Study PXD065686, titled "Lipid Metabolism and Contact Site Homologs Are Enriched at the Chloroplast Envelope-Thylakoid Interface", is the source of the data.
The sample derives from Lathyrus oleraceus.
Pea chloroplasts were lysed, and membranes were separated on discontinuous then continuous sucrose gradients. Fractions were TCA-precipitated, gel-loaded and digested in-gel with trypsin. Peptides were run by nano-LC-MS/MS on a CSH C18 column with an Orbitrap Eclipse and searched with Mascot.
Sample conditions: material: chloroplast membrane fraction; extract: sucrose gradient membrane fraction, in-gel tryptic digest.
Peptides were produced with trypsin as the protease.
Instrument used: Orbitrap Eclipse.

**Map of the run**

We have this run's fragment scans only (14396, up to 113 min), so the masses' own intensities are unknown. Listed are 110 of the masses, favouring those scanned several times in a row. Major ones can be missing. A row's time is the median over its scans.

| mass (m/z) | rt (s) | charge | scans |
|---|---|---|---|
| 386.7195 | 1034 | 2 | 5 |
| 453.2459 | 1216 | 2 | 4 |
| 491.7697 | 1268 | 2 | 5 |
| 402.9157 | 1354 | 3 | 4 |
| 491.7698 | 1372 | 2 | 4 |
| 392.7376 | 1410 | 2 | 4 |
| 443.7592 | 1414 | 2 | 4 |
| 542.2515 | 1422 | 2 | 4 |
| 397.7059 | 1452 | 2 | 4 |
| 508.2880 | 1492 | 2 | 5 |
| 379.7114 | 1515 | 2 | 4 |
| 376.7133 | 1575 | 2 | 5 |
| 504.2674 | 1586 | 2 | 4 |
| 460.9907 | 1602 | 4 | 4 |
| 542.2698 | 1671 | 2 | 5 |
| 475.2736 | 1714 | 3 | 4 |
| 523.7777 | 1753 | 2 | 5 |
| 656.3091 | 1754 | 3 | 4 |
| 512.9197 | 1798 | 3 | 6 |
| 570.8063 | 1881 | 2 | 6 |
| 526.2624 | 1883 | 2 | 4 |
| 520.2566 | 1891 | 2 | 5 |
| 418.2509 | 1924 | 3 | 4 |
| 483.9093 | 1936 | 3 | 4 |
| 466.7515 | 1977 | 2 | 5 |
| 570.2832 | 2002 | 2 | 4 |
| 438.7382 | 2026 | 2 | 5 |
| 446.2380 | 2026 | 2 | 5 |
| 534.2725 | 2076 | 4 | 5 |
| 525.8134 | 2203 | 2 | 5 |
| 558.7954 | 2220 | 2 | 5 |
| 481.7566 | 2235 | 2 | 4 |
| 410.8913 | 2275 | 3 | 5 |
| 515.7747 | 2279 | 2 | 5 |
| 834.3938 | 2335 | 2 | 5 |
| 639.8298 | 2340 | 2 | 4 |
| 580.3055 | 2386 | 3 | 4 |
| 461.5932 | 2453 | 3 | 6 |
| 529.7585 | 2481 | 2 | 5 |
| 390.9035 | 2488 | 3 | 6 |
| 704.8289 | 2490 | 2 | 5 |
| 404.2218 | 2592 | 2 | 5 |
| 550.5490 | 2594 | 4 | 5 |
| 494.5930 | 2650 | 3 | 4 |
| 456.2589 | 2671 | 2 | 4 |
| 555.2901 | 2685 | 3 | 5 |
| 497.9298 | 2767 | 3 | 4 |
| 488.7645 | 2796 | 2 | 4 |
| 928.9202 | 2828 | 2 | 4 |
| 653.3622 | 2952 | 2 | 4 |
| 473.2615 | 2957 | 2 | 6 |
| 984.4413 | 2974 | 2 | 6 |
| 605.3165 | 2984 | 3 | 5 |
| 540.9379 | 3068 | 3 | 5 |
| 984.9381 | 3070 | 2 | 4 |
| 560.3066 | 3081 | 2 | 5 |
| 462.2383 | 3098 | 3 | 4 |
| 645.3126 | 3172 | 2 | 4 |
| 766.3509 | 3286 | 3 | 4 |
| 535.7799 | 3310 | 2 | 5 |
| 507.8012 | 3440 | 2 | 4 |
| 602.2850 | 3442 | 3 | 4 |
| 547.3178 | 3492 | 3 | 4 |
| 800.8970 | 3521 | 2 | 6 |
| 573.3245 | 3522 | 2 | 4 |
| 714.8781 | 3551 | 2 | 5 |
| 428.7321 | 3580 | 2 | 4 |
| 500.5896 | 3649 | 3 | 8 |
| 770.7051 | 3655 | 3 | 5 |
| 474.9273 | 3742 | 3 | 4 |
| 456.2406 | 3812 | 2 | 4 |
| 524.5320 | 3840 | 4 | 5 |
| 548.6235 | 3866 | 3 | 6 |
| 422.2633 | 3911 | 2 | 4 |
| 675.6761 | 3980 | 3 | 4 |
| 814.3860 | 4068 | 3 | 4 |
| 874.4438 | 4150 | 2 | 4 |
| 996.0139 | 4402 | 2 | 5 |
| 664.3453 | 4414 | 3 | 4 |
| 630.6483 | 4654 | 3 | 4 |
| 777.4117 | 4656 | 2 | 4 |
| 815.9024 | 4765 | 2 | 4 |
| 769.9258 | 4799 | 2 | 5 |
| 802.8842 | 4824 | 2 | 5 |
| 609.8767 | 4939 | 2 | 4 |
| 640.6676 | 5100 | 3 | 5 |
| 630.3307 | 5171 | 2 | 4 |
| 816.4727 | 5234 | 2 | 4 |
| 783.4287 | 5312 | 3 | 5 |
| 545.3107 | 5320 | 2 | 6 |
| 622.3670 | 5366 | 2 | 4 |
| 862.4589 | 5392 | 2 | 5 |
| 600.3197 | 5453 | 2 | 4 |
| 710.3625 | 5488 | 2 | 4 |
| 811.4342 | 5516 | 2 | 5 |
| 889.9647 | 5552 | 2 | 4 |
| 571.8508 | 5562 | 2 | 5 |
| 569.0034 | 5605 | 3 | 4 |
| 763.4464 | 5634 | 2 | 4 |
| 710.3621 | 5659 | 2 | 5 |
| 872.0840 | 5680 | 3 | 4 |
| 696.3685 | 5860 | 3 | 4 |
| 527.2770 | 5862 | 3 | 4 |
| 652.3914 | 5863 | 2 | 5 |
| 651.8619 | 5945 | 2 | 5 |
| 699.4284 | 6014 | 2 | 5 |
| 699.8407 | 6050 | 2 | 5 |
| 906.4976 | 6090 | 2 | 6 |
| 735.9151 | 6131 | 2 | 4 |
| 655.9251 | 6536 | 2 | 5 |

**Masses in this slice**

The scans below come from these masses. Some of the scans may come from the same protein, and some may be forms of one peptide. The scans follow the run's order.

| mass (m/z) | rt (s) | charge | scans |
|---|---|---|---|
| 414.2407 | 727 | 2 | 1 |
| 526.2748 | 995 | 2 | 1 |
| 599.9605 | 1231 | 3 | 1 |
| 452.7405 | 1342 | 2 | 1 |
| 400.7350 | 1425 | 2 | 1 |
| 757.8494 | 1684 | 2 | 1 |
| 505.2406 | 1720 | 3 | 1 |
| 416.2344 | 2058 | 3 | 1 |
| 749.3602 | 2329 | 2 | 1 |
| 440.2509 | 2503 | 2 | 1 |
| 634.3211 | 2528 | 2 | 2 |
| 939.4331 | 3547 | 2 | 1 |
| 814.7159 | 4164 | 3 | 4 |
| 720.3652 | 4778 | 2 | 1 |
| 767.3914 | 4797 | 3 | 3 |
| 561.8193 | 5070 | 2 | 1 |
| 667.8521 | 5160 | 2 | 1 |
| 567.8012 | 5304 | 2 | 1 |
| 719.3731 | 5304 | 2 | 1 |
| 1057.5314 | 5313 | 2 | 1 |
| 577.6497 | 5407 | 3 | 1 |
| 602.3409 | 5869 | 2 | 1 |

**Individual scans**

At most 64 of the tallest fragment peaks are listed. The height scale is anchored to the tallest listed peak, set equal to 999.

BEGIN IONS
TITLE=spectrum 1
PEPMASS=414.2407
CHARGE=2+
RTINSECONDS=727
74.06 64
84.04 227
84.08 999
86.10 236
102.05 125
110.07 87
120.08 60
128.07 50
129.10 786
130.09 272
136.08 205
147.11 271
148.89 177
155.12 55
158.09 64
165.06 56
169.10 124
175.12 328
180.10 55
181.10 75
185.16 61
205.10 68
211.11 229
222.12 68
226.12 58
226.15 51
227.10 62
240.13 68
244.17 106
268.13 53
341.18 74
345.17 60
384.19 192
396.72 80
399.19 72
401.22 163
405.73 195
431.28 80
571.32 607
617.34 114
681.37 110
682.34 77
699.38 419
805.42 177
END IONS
Ion assignments: 175.12 [y1], 401.22 [y3], 571.32 [y5], 699.38 [y6], 158.09 [y1-NH3], 384.19 [y3-NH3], 681.37 [y6-H2O], 682.34 [y6-NH3], 341.18 [y6-H2O++], 240.13 [b2-NH3], 405.73 [precursor-NH3++], 84.04 [E-H2O immonium], 84.08 [K-NH3 immonium], 86.10 [L/I immonium], 102.05 [E immonium]
Candidates:
1) KQGIPER (prob. 95%)
Protein: Phytoene dehydrogenase (KIW84_052927, A0A9D4WQ12)

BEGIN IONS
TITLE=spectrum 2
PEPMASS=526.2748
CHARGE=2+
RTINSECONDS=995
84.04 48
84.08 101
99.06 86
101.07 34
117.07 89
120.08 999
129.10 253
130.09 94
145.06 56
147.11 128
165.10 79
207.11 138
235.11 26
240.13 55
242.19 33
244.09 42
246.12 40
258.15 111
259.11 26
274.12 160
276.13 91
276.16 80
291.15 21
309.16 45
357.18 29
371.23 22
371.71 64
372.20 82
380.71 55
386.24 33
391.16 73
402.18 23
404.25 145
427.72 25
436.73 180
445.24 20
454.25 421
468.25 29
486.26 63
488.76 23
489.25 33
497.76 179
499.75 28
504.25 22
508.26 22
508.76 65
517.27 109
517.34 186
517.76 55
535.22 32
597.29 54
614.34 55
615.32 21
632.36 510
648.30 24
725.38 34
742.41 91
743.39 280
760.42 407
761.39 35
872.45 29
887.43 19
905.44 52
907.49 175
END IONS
Ion assignments: 147.11 [y1], 276.16 [y2], 404.25 [y3], 517.34 [y4], 632.36 [y5], 760.42 [y6], 380.71 [y6++], 907.49 [y7], 454.25 [y7++], 497.76 [y8++], 145.06 [b2], 535.22 [b5], 648.30 [b6], 905.44 [b8], 129.10 [y1-H2O], 130.09 [y1-NH3], 258.15 [y2-H2O], 386.24 [y3-H2O], 742.41 [y6-H2O], 743.39 [y6-NH3], 371.71 [y6-H2O++], 372.20 [y6-NH3++], 445.24 [y7-H2O++], 488.76 [y8-H2O++], 489.25 [y8-NH3++], 274.12 [b3-H2O], 402.18 [b4-H2O], 887.43 [b8-H2O], 117.07 [a2], 517.27 [precursor-H2O++], 517.76 [precursor-NH3++], 207.11 [int SF-CO], 235.11 [int SF], 242.19 [int LK], 244.09 [int QD], 276.13 [int FQ], 357.18 [int QDL], 371.23 [int LKE], 391.16 [int FQD], 486.26 [int DLKE], 84.04 [E-H2O immonium], 84.08 [K-NH3 immonium], 101.07 [Q immonium], 120.08 [F immonium]
Candidates:
1) GSFQDLKEK (prob. 99%)
Protein: Major facilitator superfamily (MFS) profile domain-containing protein (KIW84_075686, A0A9D4VW02)

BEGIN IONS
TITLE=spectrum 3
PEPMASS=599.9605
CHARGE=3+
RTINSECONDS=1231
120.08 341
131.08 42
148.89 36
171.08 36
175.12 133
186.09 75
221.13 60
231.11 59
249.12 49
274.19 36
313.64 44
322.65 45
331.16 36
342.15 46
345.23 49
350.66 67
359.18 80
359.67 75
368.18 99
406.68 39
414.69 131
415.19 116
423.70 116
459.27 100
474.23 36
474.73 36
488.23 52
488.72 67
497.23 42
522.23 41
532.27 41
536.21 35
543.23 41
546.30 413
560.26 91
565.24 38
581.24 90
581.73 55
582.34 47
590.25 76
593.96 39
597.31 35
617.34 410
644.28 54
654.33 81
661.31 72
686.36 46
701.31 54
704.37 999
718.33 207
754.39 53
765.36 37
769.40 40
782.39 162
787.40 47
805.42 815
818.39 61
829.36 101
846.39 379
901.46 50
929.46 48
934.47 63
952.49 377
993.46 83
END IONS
Ion assignments: 175.12 [y1], 274.19 [y2], 345.23 [y3], 459.27 [y4], 546.30 [y5], 617.34 [y6], 704.37 [y7], 805.42 [y8], 952.49 [y9], 560.26 [b4], 661.31 [b5], 331.16 [b5++], 718.33 [b6], 359.67 [b6++], 846.39 [b7], 423.70 [b7++], 993.46 [b8], 497.23 [b8++], 686.36 [y7-H2O], 787.40 [y8-H2O], 934.47 [y9-H2O], 532.27 [y10-NH3++], 543.23 [b4-NH3], 597.31 [b5-CH4SO], 644.28 [b5-NH3], 322.65 [b5-NH3++], 654.33 [b6-CH4SO], 701.31 [b6-NH3], 350.66 [b6-H2O++], 782.39 [b7-CH4SO], 829.36 [b7-NH3], 414.69 [b7-H2O++], 415.19 [b7-NH3++], 929.46 [b8-CH4SO], 488.23 [b8-H2O++], 488.72 [b8-NH3++], 818.39 [a7], 593.96 [precursor-H2O+++], 186.09 [int GQ], 221.13 [int FT-CO], 231.11 [int FT-H2O], 249.12 [int FT], 120.08 [F immonium]
Candidates:
1) QRM(+15.99)QTGQFTSASNAVR (prob. 99%)
Protein: S-adenosylmethionine carrier 1 (KIW84_071365, A0A9D4ZUQ4)

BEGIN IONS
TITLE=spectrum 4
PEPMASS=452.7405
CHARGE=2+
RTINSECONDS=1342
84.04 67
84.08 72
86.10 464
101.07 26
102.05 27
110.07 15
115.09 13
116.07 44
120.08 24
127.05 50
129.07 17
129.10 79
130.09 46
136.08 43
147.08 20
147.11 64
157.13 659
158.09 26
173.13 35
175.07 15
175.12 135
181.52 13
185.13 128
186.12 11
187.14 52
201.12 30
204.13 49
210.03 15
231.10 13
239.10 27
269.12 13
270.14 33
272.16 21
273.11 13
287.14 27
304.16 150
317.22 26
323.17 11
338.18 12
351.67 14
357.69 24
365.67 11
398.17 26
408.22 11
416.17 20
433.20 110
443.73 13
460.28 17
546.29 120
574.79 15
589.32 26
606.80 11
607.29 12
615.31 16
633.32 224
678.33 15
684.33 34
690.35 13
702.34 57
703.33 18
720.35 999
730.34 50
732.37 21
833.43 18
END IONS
Ion assignments: 175.12 [y1], 304.16 [y2], 433.20 [y3], 546.29 [y4], 633.32 [y5], 720.35 [y6], 833.43 [y7], 185.13 [b2], 272.16 [b3], 158.09 [y1-NH3], 287.14 [y2-NH3], 416.17 [y3-NH3], 615.31 [y5-H2O], 702.34 [y6-H2O], 703.33 [y6-NH3], 351.67 [y6-H2O++], 408.22 [y7-H2O++], 157.13 [a2], 147.08 [int SS-CO], 173.13 [int LS-CO], 175.07 [int SS], 201.12 [int LS], 84.04 [E-H2O immonium], 86.10 [L/I immonium], 102.05 [E immonium]
Candidates:
1) ALSSLEER (prob. 99%)
Protein: polyribonucleotide nucleotidyltransferase (KIW84_032907, A0A9D5B2D4)

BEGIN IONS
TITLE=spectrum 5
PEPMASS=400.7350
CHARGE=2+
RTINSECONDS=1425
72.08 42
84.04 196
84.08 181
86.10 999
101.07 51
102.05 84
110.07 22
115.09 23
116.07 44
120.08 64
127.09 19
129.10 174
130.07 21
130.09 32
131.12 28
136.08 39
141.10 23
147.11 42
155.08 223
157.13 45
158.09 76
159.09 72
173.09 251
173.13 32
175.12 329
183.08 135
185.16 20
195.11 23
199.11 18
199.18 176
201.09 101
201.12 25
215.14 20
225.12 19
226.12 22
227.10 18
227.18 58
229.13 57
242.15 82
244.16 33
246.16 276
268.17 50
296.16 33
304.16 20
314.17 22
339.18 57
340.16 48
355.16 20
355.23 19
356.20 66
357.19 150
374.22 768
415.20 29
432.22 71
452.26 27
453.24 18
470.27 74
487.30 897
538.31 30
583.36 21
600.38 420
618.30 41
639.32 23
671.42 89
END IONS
Ion assignments: 175.12 [y1], 246.16 [y2], 374.22 [y3], 487.30 [y4], 600.38 [y5], 671.42 [y6], 201.09 [b2], 314.17 [b3], 158.09 [y1-NH3], 229.13 [y2-NH3], 356.20 [y3-H2O], 357.19 [y3-NH3], 470.27 [y4-NH3], 583.36 [y5-NH3], 183.08 [b2-H2O], 296.16 [b3-H2O], 102.05 [a1], 173.09 [a2], 199.18 [int LL-CO], 227.18 [int LL], 242.15 [int LQ], 355.23 [int LLQ], 84.04 [E-H2O immonium], 86.10 [L/I immonium], 101.07 [Q immonium]
Candidates:
1) EALLQAR (prob. 99%)
Protein: polyribonucleotide nucleotidyltransferase (KIW84_032907, A0A9D5B2D4)

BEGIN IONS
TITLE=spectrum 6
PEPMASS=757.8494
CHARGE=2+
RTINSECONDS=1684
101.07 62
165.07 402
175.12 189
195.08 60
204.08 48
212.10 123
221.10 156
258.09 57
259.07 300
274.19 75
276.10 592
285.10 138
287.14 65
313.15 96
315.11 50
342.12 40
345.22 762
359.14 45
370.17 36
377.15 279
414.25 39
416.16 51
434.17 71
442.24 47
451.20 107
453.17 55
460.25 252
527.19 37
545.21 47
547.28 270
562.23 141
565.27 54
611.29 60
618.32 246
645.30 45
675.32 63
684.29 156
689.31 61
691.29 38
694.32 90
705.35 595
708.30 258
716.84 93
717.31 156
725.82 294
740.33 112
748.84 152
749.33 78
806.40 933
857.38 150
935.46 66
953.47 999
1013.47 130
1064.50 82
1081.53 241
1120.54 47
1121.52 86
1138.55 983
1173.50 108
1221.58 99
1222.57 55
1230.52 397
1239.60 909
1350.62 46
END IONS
Relative to scan 3, this peptide measures about 283.18 Da lighter. The peaks in common include scan 3's y1, y2 and y3.
Ion assignments: 175.12 [y1], 274.19 [y2], 345.22 [y3], 460.25 [y4], 547.28 [y5], 618.32 [y6], 705.35 [y7], 806.40 [y8], 953.47 [y9], 1081.53 [y10], 1138.55 [y11], 1239.60 [y12], 276.10 [b2], 377.15 [b3], 434.17 [b4], 562.23 [b5], 442.24 [y4-H2O], 935.46 [y9-H2O], 1064.50 [y10-NH3], 1120.54 [y11-H2O], 1121.52 [y11-NH3], 1221.58 [y12-H2O], 1222.57 [y12-NH3], 611.29 [y12-H2O++], 1350.62 [y13-NH3], 675.32 [y13-H2O++], 212.10 [b2-CH4SO], 258.09 [b2-H2O], 259.07 [b2-NH3], 313.15 [b3-CH4SO], 359.14 [b3-H2O], 370.17 [b4-CH4SO], 416.16 [b4-H2O], 645.30 [b6-CH4SO], 691.29 [b6-H2O], 748.84 [precursor-H2O++], 749.33 [precursor-NH3++], 287.14 [int QTG], 101.07 [Q immonium]
Candidates:
1) M(+15.99)QTGQFTSASN(+0.98)AVR (prob. 99%)
Protein: S-adenosylmethionine carrier 1 (KIW84_071365, A0A9D4ZUQ4)

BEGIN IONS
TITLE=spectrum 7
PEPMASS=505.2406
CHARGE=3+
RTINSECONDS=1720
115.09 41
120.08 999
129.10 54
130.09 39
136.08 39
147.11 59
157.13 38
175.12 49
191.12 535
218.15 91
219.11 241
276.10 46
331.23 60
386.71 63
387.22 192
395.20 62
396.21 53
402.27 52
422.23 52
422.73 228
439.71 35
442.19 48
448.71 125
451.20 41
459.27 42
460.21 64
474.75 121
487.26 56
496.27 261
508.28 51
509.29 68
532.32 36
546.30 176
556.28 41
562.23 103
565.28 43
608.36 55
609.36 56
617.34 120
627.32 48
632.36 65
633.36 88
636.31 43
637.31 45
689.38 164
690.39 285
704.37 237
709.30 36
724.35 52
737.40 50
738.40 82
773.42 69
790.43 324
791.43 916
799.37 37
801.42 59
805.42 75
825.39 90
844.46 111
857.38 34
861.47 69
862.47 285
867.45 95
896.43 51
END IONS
Against scan 6, this peptide measures about 0.98 Da lighter. The peaks in common include scan 6's b2, b5 and y1. Shifted by that mass: that scan's y4 to 459.27, y5 to 546.30, y6 to 617.34, y7 to 704.37, y8 to 805.42.
Ion assignments: 175.12 [y1], 459.27 [y4], 546.30 [y5], 617.34 [y6], 704.37 [y7], 805.42 [y8], 276.10 [b2], 562.23 [b5], 709.30 [b6], 120.08 [F immonium]
Candidates:
1) M(+15.99)QTGQFTSASNAVR (prob. 99%)
Protein: S-adenosylmethionine carrier 1 (KIW84_071365, A0A9D4ZUQ4)

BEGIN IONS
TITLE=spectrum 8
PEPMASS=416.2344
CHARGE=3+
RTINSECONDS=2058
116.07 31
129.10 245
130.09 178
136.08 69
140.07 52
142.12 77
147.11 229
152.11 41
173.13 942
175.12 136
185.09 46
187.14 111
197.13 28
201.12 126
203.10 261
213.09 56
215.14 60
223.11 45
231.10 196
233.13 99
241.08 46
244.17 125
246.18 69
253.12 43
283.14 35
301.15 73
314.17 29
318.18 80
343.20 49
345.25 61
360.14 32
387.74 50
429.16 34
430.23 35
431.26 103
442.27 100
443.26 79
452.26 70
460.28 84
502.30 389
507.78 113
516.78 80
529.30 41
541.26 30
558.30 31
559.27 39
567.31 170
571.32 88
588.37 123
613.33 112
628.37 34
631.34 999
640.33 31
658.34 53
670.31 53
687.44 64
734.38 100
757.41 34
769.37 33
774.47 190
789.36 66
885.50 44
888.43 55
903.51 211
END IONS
Ion assignments: 147.11 [y1], 246.18 [y2], 345.25 [y3], 173.13 [y3++], 460.28 [y4], 588.37 [y5], 687.44 [y6], 774.47 [y7], 387.74 [y7++], 903.51 [y8], 452.26 [y8++], 516.78 [y9++], 567.31 [y10++], 215.14 [b2], 129.10 [y1-H2O], 130.09 [y1-NH3], 442.27 [y4-H2O], 885.50 [y8-H2O], 507.78 [y9-H2O++], 558.30 [y10-H2O++], 197.13 [b2-H2O], 187.14 [a2], 203.10 [int TE-CO], 213.09 [int TE-H2O], 231.10 [int TE], 314.17 [int DVV], 343.20 [int VKD], 360.14 [int TEE], 430.23 [int SVKD]
Candidates:
1) LTEESVKDVVK (prob. 99%)
Protein: CRAL-TRIO domain-containing protein (KIW84_041872, A0A9D4X9S3)

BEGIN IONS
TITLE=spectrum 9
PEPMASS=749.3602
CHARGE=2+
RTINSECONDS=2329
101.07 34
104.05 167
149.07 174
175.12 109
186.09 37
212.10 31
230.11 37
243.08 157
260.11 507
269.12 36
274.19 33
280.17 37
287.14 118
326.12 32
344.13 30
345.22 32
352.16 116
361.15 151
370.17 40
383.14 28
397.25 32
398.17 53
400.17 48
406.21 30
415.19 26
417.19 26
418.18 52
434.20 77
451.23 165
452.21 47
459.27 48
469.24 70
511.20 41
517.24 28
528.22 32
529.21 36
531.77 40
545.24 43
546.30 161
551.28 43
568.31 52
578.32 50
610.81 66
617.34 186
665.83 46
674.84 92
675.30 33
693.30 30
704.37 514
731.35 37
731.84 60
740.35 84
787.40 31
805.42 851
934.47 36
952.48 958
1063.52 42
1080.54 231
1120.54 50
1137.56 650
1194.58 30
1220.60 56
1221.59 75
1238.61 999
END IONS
Against scan 7, this peptide measures about 15.99 Da lighter. Recurring here: that scan's y1, y4, y5, y6, y7 and y8. Moved by the same mass: that scan's b2 to 260.11, b6 to 693.30.
Ion assignments: 175.12 [y1], 274.19 [y2], 345.22 [y3], 459.27 [y4], 546.30 [y5], 617.34 [y6], 704.37 [y7], 805.42 [y8], 952.48 [y9], 1080.54 [y10], 1137.56 [y11], 1238.61 [y12], 260.11 [b2], 361.15 [b3], 418.18 [b4], 693.30 [b6], 787.40 [y8-H2O], 934.47 [y9-H2O], 1063.52 [y10-NH3], 531.77 [y10-H2O++], 1120.54 [y11-NH3], 1220.60 [y12-H2O], 1221.59 [y12-NH3], 610.81 [y12-H2O++], 674.84 [y13-H2O++], 243.08 [b2-NH3], 344.13 [b3-NH3], 400.17 [b4-H2O], 528.22 [b5-H2O], 529.21 [b5-NH3], 675.30 [b6-H2O], 740.35 [precursor-H2O++], 186.09 [int GQ], 212.10 [int QT-H2O], 230.11 [int QT], 269.12 [int QTG-H2O], 287.14 [int QTG], 415.19 [int QTGQ], 434.20 [int TGQF], 101.07 [Q immonium], 104.05 [M immonium]
Candidates:
1) MQTGQFTSASNAVR (prob. 99%)
Protein: S-adenosylmethionine carrier 1 (KIW84_071365, A0A9D4ZUQ4)

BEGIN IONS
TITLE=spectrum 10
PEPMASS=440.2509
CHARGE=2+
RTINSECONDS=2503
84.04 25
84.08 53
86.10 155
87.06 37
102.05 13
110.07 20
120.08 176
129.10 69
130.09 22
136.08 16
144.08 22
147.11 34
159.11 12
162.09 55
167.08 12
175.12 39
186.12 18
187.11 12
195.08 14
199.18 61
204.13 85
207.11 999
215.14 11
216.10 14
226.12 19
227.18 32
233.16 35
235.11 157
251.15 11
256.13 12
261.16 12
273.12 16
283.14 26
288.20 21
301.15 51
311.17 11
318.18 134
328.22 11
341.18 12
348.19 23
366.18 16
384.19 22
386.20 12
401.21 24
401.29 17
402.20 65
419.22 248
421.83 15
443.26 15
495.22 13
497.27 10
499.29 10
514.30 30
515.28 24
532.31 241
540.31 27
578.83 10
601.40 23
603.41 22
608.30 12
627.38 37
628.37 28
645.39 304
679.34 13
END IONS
Ion assignments: 147.11 [y1], 204.13 [y2], 318.18 [y3], 419.22 [y4], 532.31 [y5], 645.39 [y6], 235.11 [b2], 348.19 [b3], 129.10 [y1-H2O], 130.09 [y1-NH3], 186.12 [y2-H2O], 187.11 [y2-NH3], 301.15 [y3-NH3], 401.21 [y4-H2O], 402.20 [y4-NH3], 514.30 [y5-H2O], 515.28 [y5-NH3], 627.38 [y6-H2O], 628.37 [y6-NH3], 443.26 [b4-H2O], 207.11 [a2], 199.18 [int LL-CO], 215.14 [int LT], 216.10 [int TN], 227.18 [int LL], 233.16 [int FL-CO], 261.16 [int FL], 273.12 [int TNG], 328.22 [int LLT], 386.20 [int LTNG], 84.08 [K-NH3 immonium], 86.10 [L/I immonium], 87.06 [N immonium], 120.08 [F immonium]
Candidates:
1) SFLLTNGK (prob. 99%)
Protein: Phytoene dehydrogenase (KIW84_052927, A0A9D4WQ12)

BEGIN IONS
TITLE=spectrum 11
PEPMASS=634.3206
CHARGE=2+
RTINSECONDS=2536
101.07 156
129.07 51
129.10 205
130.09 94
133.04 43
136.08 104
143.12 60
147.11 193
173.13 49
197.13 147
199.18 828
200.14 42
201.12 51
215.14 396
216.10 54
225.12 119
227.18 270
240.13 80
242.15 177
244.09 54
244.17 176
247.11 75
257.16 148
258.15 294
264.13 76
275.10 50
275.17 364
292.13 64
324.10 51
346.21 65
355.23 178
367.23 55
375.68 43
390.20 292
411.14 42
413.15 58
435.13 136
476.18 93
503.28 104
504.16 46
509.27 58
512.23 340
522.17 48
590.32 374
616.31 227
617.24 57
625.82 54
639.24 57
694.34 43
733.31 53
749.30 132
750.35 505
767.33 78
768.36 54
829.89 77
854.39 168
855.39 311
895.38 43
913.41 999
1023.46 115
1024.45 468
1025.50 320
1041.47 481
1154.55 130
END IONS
Ion assignments: 147.11 [y1], 275.17 [y2], 390.20 [y3], 503.28 [y4], 590.32 [y5], 750.35 [y6], 375.68 [y6++], 913.41 [y7], 1041.47 [y8], 1154.55 [y9], 227.18 [b2], 355.23 [b3], 129.10 [y1-H2O], 130.09 [y1-NH3], 257.16 [y2-H2O], 258.15 [y2-NH3], 733.31 [y6-NH3], 1023.46 [y8-H2O], 1024.45 [y8-NH3], 512.23 [y8-H2O++], 199.18 [a2], 173.13 [int SI-CO], 201.12 [int SI], 216.10 [int DQ-CO], 242.15 [int LQ], 244.09 [int DQ], 264.13 [int QY-CO], 292.13 [int QY], 324.10 [int YC(+57.02)], 411.14 [int YC(+57.02)S], 476.18 [int C(+57.02)SID], 101.07 [Q immonium], 133.04 [C(cam) immonium], 136.08 [Y immonium]
Candidates:
1) ILQYC(+57.02)SIDQK (prob. 99%)
Protein: PGR5-like protein 1A (KIW84_025290, A0A9D4YIU0)

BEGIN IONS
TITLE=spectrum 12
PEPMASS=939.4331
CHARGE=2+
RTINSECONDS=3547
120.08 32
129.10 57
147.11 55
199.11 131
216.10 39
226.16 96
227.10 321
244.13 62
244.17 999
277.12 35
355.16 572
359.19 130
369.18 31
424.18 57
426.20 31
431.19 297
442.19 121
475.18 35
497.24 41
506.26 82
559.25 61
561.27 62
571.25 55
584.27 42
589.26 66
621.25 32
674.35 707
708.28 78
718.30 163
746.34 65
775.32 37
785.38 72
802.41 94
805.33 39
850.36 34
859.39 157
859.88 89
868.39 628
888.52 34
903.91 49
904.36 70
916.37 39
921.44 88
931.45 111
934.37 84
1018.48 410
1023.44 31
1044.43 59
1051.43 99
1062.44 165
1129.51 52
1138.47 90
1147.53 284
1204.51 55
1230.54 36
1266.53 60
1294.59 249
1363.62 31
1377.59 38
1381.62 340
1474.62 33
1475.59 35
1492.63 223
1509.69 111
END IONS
Ion assignments: 147.11 [y1], 244.17 [y2], 359.19 [y3], 506.26 [y4], 674.35 [y6], 802.41 [y7], 931.45 [y8], 1018.48 [y9], 1147.53 [y10], 1294.59 [y11], 1381.62 [y12], 1509.69 [y13], 868.39 [y15++], 903.91 [y16++], 369.18 [b4], 497.24 [b5], 584.27 [b6], 1204.51 [b11], 129.10 [y1-H2O], 226.16 [y2-H2O], 785.38 [y7-NH3], 1129.51 [y10-H2O], 1363.62 [y12-H2O], 746.34 [y13-H2O++], 859.39 [y15-H2O++], 859.88 [y15-NH3++], 199.11 [int PE-CO], 216.10 [int QS], 227.10 [int PE], 277.12 [int FE], 355.16 [int PEQ], 426.20 [int APEQ], 431.19 [int PAFD], 442.19 [int PEQS], 589.26 [int PEQSF], 718.30 [int PEQSFE], 120.08 [F immonium]
Candidates:
1) AAPEQSFESEQPAFDPK (prob. 99%)
Protein: Hypoxanthine-guanine phosphoribosyltransferase (KIW84_040450, A0A9D4X5A5)

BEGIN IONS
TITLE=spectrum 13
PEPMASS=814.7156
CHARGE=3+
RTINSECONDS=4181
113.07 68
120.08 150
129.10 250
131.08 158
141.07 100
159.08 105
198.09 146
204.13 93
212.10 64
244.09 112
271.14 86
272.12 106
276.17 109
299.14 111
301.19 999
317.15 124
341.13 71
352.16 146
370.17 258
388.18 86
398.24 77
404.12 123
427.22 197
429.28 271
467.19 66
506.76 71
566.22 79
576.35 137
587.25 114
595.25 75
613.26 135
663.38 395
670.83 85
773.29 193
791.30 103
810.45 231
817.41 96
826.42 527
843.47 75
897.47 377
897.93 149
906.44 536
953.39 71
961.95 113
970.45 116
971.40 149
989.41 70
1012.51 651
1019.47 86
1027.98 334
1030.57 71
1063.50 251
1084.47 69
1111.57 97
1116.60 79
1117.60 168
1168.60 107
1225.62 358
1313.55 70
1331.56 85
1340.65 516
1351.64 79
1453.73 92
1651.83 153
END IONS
Ion assignments: no assignments
Candidates: unassigned
A peptide near this m/z would explain some peaks: GTGTANQC(+57.02)PTIDGGVDSFSFKPGK, charge 3, m/z 814.38; its peaks: 159.08 [b2], 204.13 [y2], 301.19 [y3], 317.15 [b4], 388.18 [b5], 429.28 [y4], 576.35 [y5], 663.38 [y6], 810.45 [y7], 1012.51 [y9], 1111.57 [y10], 1168.60 [y11], 1225.62 [y12], 1340.65 [y13], 1453.73 [y14], 1651.83 [y16]

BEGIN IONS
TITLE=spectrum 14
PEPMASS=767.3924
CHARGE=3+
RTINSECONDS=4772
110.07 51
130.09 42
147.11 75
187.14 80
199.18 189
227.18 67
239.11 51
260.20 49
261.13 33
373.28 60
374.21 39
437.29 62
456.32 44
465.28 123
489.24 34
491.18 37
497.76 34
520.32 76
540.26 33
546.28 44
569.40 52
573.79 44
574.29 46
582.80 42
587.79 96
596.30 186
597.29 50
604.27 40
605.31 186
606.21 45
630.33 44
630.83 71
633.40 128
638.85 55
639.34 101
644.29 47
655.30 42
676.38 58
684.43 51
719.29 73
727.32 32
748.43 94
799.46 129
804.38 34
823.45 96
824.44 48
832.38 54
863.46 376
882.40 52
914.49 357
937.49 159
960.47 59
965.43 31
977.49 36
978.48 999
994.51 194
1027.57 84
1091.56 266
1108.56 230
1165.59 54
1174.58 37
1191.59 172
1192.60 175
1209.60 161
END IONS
Ion assignments: 147.11 [y1], 260.20 [y2], 373.28 [y3], 187.14 [y3++], 520.32 [y4], 633.40 [y5], 748.43 [y6], 977.49 [y8], 227.18 [b2], 465.28 [b4], 676.38 [b6], 823.45 [b7], 937.49 [b8], 994.51 [b9], 497.76 [b9++], 1108.56 [b10], 1209.60 [b11], 605.31 [b11++], 130.09 [y1-NH3], 456.32 [y4-CH4SO], 569.40 [y5-CH4SO], 684.43 [y6-CH4SO], 960.47 [y8-NH3], 489.24 [b9-NH3++], 1191.59 [b11-H2O], 596.30 [b11-H2O++], 199.18 [a2], 437.29 [a4], 239.11 [int TH], 261.13 [int IM(+15.99)], 374.21 [int IM(+15.99)L], 110.07 [H immonium], 1192.60 [b11-H2O M+1]
Candidates:
1) IITHPNFNGNTLDNDIM(+15.99)LIK with an M+1 precursor (prob. 90%)
Protein: Trypsin (P00761, Sus scrofa), a common contaminant

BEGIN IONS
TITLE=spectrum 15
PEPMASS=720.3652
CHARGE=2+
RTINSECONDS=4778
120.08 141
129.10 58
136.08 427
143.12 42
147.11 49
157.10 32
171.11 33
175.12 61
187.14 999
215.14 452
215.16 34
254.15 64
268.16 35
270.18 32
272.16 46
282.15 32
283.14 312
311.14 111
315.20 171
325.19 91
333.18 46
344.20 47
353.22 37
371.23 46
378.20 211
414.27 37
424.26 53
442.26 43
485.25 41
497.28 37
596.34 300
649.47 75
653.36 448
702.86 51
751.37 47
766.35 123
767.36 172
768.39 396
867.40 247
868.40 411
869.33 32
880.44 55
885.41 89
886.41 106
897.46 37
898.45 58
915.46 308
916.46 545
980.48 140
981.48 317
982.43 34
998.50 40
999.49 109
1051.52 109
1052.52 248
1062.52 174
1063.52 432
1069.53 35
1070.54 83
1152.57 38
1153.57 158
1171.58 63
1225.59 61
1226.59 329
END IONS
Ion assignments: 147.11 [y1], 315.20 [y3], 596.34 [y6], 653.36 [y7], 768.39 [y8], 915.46 [y9], 1062.52 [y10], 1225.59 [y11], 215.14 [b2], 378.20 [b3], 129.10 [y1-H2O], 187.14 [a2], 282.15 [int PPS], 283.14 [int YF-CO], 311.14 [int YF], 120.08 [F immonium], 136.08 [Y immonium]
Candidates:
1) TLYFFN(+0.98)GPPSPAK (prob. 99%)
Protein: UOS1 (Q8S4X1)

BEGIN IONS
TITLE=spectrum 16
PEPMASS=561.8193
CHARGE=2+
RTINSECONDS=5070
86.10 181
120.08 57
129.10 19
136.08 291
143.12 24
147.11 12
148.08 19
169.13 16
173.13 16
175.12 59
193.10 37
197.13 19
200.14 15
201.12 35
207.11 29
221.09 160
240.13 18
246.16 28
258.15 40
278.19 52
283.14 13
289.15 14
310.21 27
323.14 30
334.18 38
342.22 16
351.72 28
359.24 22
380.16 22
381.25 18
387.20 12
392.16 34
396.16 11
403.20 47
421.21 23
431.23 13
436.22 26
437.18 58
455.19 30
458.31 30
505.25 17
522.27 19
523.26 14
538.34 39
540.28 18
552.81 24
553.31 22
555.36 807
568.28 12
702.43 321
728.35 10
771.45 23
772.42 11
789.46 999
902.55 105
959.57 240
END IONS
Ion assignments: 175.12 [y1], 246.16 [y2], 359.24 [y3], 458.31 [y4], 555.36 [y5], 278.19 [y5++], 702.43 [y6], 351.72 [y6++], 789.46 [y7], 902.55 [y8], 959.57 [y9], 221.09 [b2], 334.18 [b3], 421.21 [b4], 568.28 [b5], 342.22 [y3-NH3], 538.34 [y5-NH3], 771.45 [y7-H2O], 403.20 [b4-H2O], 193.10 [a2], 540.28 [a5], 552.81 [precursor-H2O++], 553.31 [precursor-NH3++], 169.13 [int PV-CO], 173.13 [int IS-CO], 197.13 [int PV], 201.12 [int IS], 240.13 [int GIS-H2O], 258.15 [int GIS], 310.21 [int PVL], 381.25 [int PVLA], 431.23 [int SFPV], 86.10 [L/I immonium], 120.08 [F immonium], 136.08 [Y immonium]
Candidates:
1) YGISFPVLAR (prob. 99%)
Protein: Neuronal calcium sensor 1 (KIW84_062087, A0A9D4W5Z4)

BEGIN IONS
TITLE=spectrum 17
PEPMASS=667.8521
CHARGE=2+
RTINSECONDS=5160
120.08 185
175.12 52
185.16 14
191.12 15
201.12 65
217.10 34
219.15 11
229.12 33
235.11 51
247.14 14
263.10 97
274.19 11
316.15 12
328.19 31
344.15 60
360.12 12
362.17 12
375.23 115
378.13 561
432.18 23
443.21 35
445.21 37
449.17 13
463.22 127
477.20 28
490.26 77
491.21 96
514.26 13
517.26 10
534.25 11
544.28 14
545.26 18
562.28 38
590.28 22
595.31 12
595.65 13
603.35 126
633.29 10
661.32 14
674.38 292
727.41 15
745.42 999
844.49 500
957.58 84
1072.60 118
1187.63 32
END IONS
Ion assignments: 175.12 [y1], 274.19 [y2], 375.23 [y3], 490.26 [y4], 603.35 [y5], 674.38 [y6], 745.42 [y7], 844.49 [y8], 957.58 [y9], 1072.60 [y10], 1187.63 [y11], 263.10 [b2], 378.13 [b3], 491.21 [b4], 590.28 [b5], 661.32 [b6], 727.41 [y7-H2O], 360.12 [b3-H2O], 235.11 [a2], 463.22 [a4], 201.12 [int TV], 229.12 [int DL], 316.15 [int DTV], 328.19 [int DLV], 344.15 [int DDL], 443.21 [int DDLV], 120.08 [F immonium]
Candidates:
1) FDDLVAAIDTVR (prob. 99%)
Protein: Thioredoxin F-type, chloroplastic (P29450)

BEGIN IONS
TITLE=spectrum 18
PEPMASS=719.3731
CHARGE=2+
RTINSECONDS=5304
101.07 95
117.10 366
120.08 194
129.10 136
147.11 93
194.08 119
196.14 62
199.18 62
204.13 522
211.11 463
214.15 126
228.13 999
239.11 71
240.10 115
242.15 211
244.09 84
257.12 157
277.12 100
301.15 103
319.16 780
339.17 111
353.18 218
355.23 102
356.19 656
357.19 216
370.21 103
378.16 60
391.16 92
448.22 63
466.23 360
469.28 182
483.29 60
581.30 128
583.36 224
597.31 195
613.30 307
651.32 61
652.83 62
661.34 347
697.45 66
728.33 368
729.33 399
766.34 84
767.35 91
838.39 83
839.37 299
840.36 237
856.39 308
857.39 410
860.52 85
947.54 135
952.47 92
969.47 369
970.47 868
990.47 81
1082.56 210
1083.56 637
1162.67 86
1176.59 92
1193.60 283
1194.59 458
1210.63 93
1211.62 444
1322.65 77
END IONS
Ion assignments: no assignments
Candidates: no peptide assigned

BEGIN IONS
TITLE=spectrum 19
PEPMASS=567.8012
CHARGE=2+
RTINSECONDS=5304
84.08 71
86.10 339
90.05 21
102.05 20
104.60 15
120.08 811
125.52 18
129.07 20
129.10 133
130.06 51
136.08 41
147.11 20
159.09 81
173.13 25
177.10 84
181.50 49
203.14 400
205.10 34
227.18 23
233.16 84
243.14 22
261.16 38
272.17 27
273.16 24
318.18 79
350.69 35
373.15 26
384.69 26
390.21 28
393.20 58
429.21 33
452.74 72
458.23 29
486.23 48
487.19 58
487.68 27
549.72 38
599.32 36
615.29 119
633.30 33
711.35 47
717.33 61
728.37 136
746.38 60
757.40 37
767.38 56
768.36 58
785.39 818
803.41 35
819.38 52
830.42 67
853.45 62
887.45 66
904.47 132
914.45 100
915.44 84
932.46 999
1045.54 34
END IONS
Ion assignments: 90.05 [y1], 203.14 [y2], 243.14 [b2], 429.21 [b4], 615.29 [b5], 728.37 [b6], 785.39 [b7], 393.20 [b7++], 932.46 [b8], 1045.54 [b9], 711.35 [b6-NH3], 767.38 [b7-H2O], 768.36 [b7-NH3], 384.69 [b7-NH3++], 914.45 [b8-H2O], 915.44 [b8-NH3], 272.17 [a3], 757.40 [a7], 904.47 [a8], 177.10 [int GF-CO], 205.10 [int GF], 233.16 [int FL-CO], 261.16 [int FL], 318.18 [int LGF], 373.15 [int GEW], 486.23 [int GEWL], 487.19 [int NGEW], 84.08 [K-NH3 immonium], 86.10 [L/I immonium], 102.05 [E immonium], 120.08 [F immonium], 159.09 [W immonium]
Candidates:
1) KNGEWLGFLA (prob. 99%)
Protein: Protein PROTON GRADIENT REGULATION 5 (KIW84_063419, A0A9D5A785)

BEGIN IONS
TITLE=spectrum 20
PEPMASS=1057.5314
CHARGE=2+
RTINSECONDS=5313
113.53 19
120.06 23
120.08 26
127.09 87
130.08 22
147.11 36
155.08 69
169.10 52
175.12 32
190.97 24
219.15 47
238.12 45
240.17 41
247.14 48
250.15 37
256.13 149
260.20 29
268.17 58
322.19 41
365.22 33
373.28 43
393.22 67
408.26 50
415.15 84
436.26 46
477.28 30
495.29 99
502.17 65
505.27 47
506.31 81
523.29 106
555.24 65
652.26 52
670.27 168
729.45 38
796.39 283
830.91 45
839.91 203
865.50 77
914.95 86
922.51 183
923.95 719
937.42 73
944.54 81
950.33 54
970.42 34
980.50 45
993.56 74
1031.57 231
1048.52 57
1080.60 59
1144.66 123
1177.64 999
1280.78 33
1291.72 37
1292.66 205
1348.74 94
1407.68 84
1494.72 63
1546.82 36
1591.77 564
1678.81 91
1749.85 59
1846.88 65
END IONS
Ion assignments: 175.12 [y1], 322.19 [y2], 393.22 [y3], 506.31 [y4], 865.50 [y7], 922.51 [y8], 993.56 [y9], 1080.60 [y10], 1177.64 [y11], 1292.66 [y12], 1407.68 [y13], 1494.72 [y14], 1591.77 [y15], 796.39 [y15++], 1678.81 [y16], 839.91 [y16++], 1749.85 [y17], 1846.88 [y18], 923.95 [y18++], 980.50 [y19++], 155.08 [b2], 268.17 [b3], 365.22 [b4], 436.26 [b5], 523.29 [b6], 937.42 [b10], 830.91 [y16-H2O++], 914.95 [y18-H2O++], 250.15 [b3-H2O], 505.27 [b6-H2O], 127.09 [a2], 240.17 [a3], 408.26 [a5], 495.29 [a6], 1048.52 [precursor-H2O++], 169.10 [int PA], 238.12 [int PAS-H2O], 256.13 [int PAS], 415.15 [int PSDD], 555.24 [int PASPSD], 120.08 [F immonium]
Candidates:
1) GPLPASPSDDPSAGPYVLAFR (prob. 99%)
Protein: Uncharacterized protein (KIW84_032157, A0A9D4XUD1)

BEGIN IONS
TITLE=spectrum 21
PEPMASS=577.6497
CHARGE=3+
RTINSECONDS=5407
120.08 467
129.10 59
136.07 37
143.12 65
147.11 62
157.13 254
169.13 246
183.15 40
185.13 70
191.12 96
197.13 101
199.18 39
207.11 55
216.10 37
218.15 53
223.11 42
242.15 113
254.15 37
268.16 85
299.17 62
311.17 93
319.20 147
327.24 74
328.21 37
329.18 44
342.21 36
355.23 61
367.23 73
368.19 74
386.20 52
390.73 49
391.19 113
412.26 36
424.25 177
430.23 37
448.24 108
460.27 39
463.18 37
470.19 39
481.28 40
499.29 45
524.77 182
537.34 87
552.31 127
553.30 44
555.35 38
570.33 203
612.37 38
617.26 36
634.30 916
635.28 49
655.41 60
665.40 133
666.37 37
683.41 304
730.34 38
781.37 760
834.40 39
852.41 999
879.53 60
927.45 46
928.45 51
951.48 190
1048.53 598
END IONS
Ion assignments: 147.11 [y1], 218.15 [y2], 319.20 [y3], 448.24 [y4], 634.30 [y6], 781.37 [y7], 391.19 [y7++], 852.41 [y8], 951.48 [y9], 1048.53 [y10], 524.77 [y10++], 185.13 [b2], 242.15 [b3], 355.23 [b4], 570.33 [b6], 683.41 [b7], 879.53 [b9], 129.10 [y1-H2O], 430.23 [y4-H2O], 834.40 [y8-H2O], 552.31 [b6-H2O], 553.30 [b6-NH3], 665.40 [b7-H2O], 157.13 [a2], 327.24 [a4], 655.41 [a7], 169.13 [int PV-CO], 197.13 [int PV], 216.10 [int QS], 268.16 [int PVA], 299.17 [int GLQ], 311.17 [int LQS-H2O], 329.18 [int LQS], 386.20 [int GLQS], 412.26 [int LGLQ], 463.18 [int FGEE], 120.08 [F immonium]
Candidates:
1) ALGLQSLPVAFGEETAK (prob. 99%)
Protein: Chlorophyll synthase, chloroplastic (KIW84_034137, A0A9D5B443)

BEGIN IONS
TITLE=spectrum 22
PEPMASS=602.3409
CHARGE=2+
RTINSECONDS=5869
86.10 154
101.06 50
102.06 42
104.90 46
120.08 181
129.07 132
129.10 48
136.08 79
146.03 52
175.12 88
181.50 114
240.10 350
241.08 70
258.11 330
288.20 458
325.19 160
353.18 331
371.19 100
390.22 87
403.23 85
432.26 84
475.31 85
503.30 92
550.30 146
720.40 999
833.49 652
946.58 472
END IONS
Ion assignments: 175.12 [y1], 288.20 [y2], 403.23 [y3], 550.30 [y4], 720.40 [y6], 833.49 [y7], 946.58 [y8], 258.11 [b2], 371.19 [b3], 240.10 [b2-H2O], 241.08 [b2-NH3], 353.18 [b3-H2O], 102.06 [a1], 86.10 [L/I immonium], 120.08 [F immonium]
Candidates:
1) EQILGIFDLR (prob. 99%)
Protein: CRAL-TRIO domain-containing protein (KIW84_041872, A0A9D4X9S3)

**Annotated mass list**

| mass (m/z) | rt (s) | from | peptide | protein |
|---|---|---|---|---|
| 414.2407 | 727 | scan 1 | KQGIPER | Phytoene dehydrogenase (A0A9D4WQ12) |
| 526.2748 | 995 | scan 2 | GSFQDLKEK | Major facilitator superfamily (MFS) profile domain-containing protein (A0A9D4VW02) |
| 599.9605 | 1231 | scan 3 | QRM(+15.99)QTGQFTSASNAVR | S-adenosylmethionine carrier 1 (A0A9D4ZUQ4) |
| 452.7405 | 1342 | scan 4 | ALSSLEER | polyribonucleotide nucleotidyltransferase (A0A9D5B2D4) |
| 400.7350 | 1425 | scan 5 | EALLQAR | polyribonucleotide nucleotidyltransferase (A0A9D5B2D4) |
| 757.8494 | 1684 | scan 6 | M(+15.99)QTGQFTSASN(+0.98)AVR | S-adenosylmethionine carrier 1 (A0A9D4ZUQ4) |
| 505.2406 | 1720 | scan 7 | M(+15.99)QTGQFTSASNAVR | S-adenosylmethionine carrier 1 (A0A9D4ZUQ4) |
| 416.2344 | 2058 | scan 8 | LTEESVKDVVK | CRAL-TRIO domain-containing protein (A0A9D4X9S3) |
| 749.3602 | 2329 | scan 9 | MQTGQFTSASNAVR | S-adenosylmethionine carrier 1 (A0A9D4ZUQ4) |
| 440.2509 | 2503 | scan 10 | SFLLTNGK | Phytoene dehydrogenase (A0A9D4WQ12) |
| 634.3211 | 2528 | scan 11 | ILQYC(+57.02)SIDQK | PGR5-like protein 1A (A0A9D4YIU0) |
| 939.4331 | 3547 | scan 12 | AAPEQSFESEQPAFDPK | Hypoxanthine-guanine phosphoribosyltransferase (A0A9D4X5A5) |
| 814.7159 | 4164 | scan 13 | unlabelled | - |
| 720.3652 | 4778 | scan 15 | TLYFFN(+0.98)GPPSPAK | UOS1 (Q8S4X1) |
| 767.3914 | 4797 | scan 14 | IITHPNFNGNTLDNDIM(+15.99)LIK with an M+1 precursor | Trypsin (P00761) of Sus scrofa, a contaminant |
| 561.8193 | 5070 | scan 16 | YGISFPVLAR | Neuronal calcium sensor 1 (A0A9D4W5Z4) |
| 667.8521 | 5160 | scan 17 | FDDLVAAIDTVR | Thioredoxin F-type, chloroplastic (P29450) |
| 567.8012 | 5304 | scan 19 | KNGEWLGFLA | Protein PROTON GRADIENT REGULATION 5 (A0A9D5A785) |
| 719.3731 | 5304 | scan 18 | unlabelled | - |
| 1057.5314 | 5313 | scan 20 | GPLPASPSDDPSAGPYVLAFR | Uncharacterized protein (A0A9D4XUD1) |
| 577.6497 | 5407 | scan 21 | ALGLQSLPVAFGEETAK | Chlorophyll synthase, chloroplastic (A0A9D5B443) |
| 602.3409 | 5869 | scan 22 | EQILGIFDLR | CRAL-TRIO domain-containing protein (A0A9D4X9S3) |

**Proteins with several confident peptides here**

- Scans 1 and 10: 2 peptides of Phytoene dehydrogenase (KIW84_052927, A0A9D4WQ12). These scans cover residues 268-274 and 361-368 of its 582 residues.
- Scans 3, 6, 7 and 9: 2 peptides of S-adenosylmethionine carrier 1 (KIW84_071365, A0A9D4ZUQ4). These scans cover residues 156-171 of its 324 residues.
- Scans 4 and 5: 2 peptides of polyribonucleotide nucleotidyltransferase (KIW84_032907, A0A9D5B2D4). These scans cover residues 351-358 and 657-663 of its 936 residues.
- Scans 8 and 22: 2 peptides of CRAL-TRIO domain-containing protein (KIW84_041872, A0A9D4X9S3). These scans cover residues 106-116 and 171-180 of its 261 residues.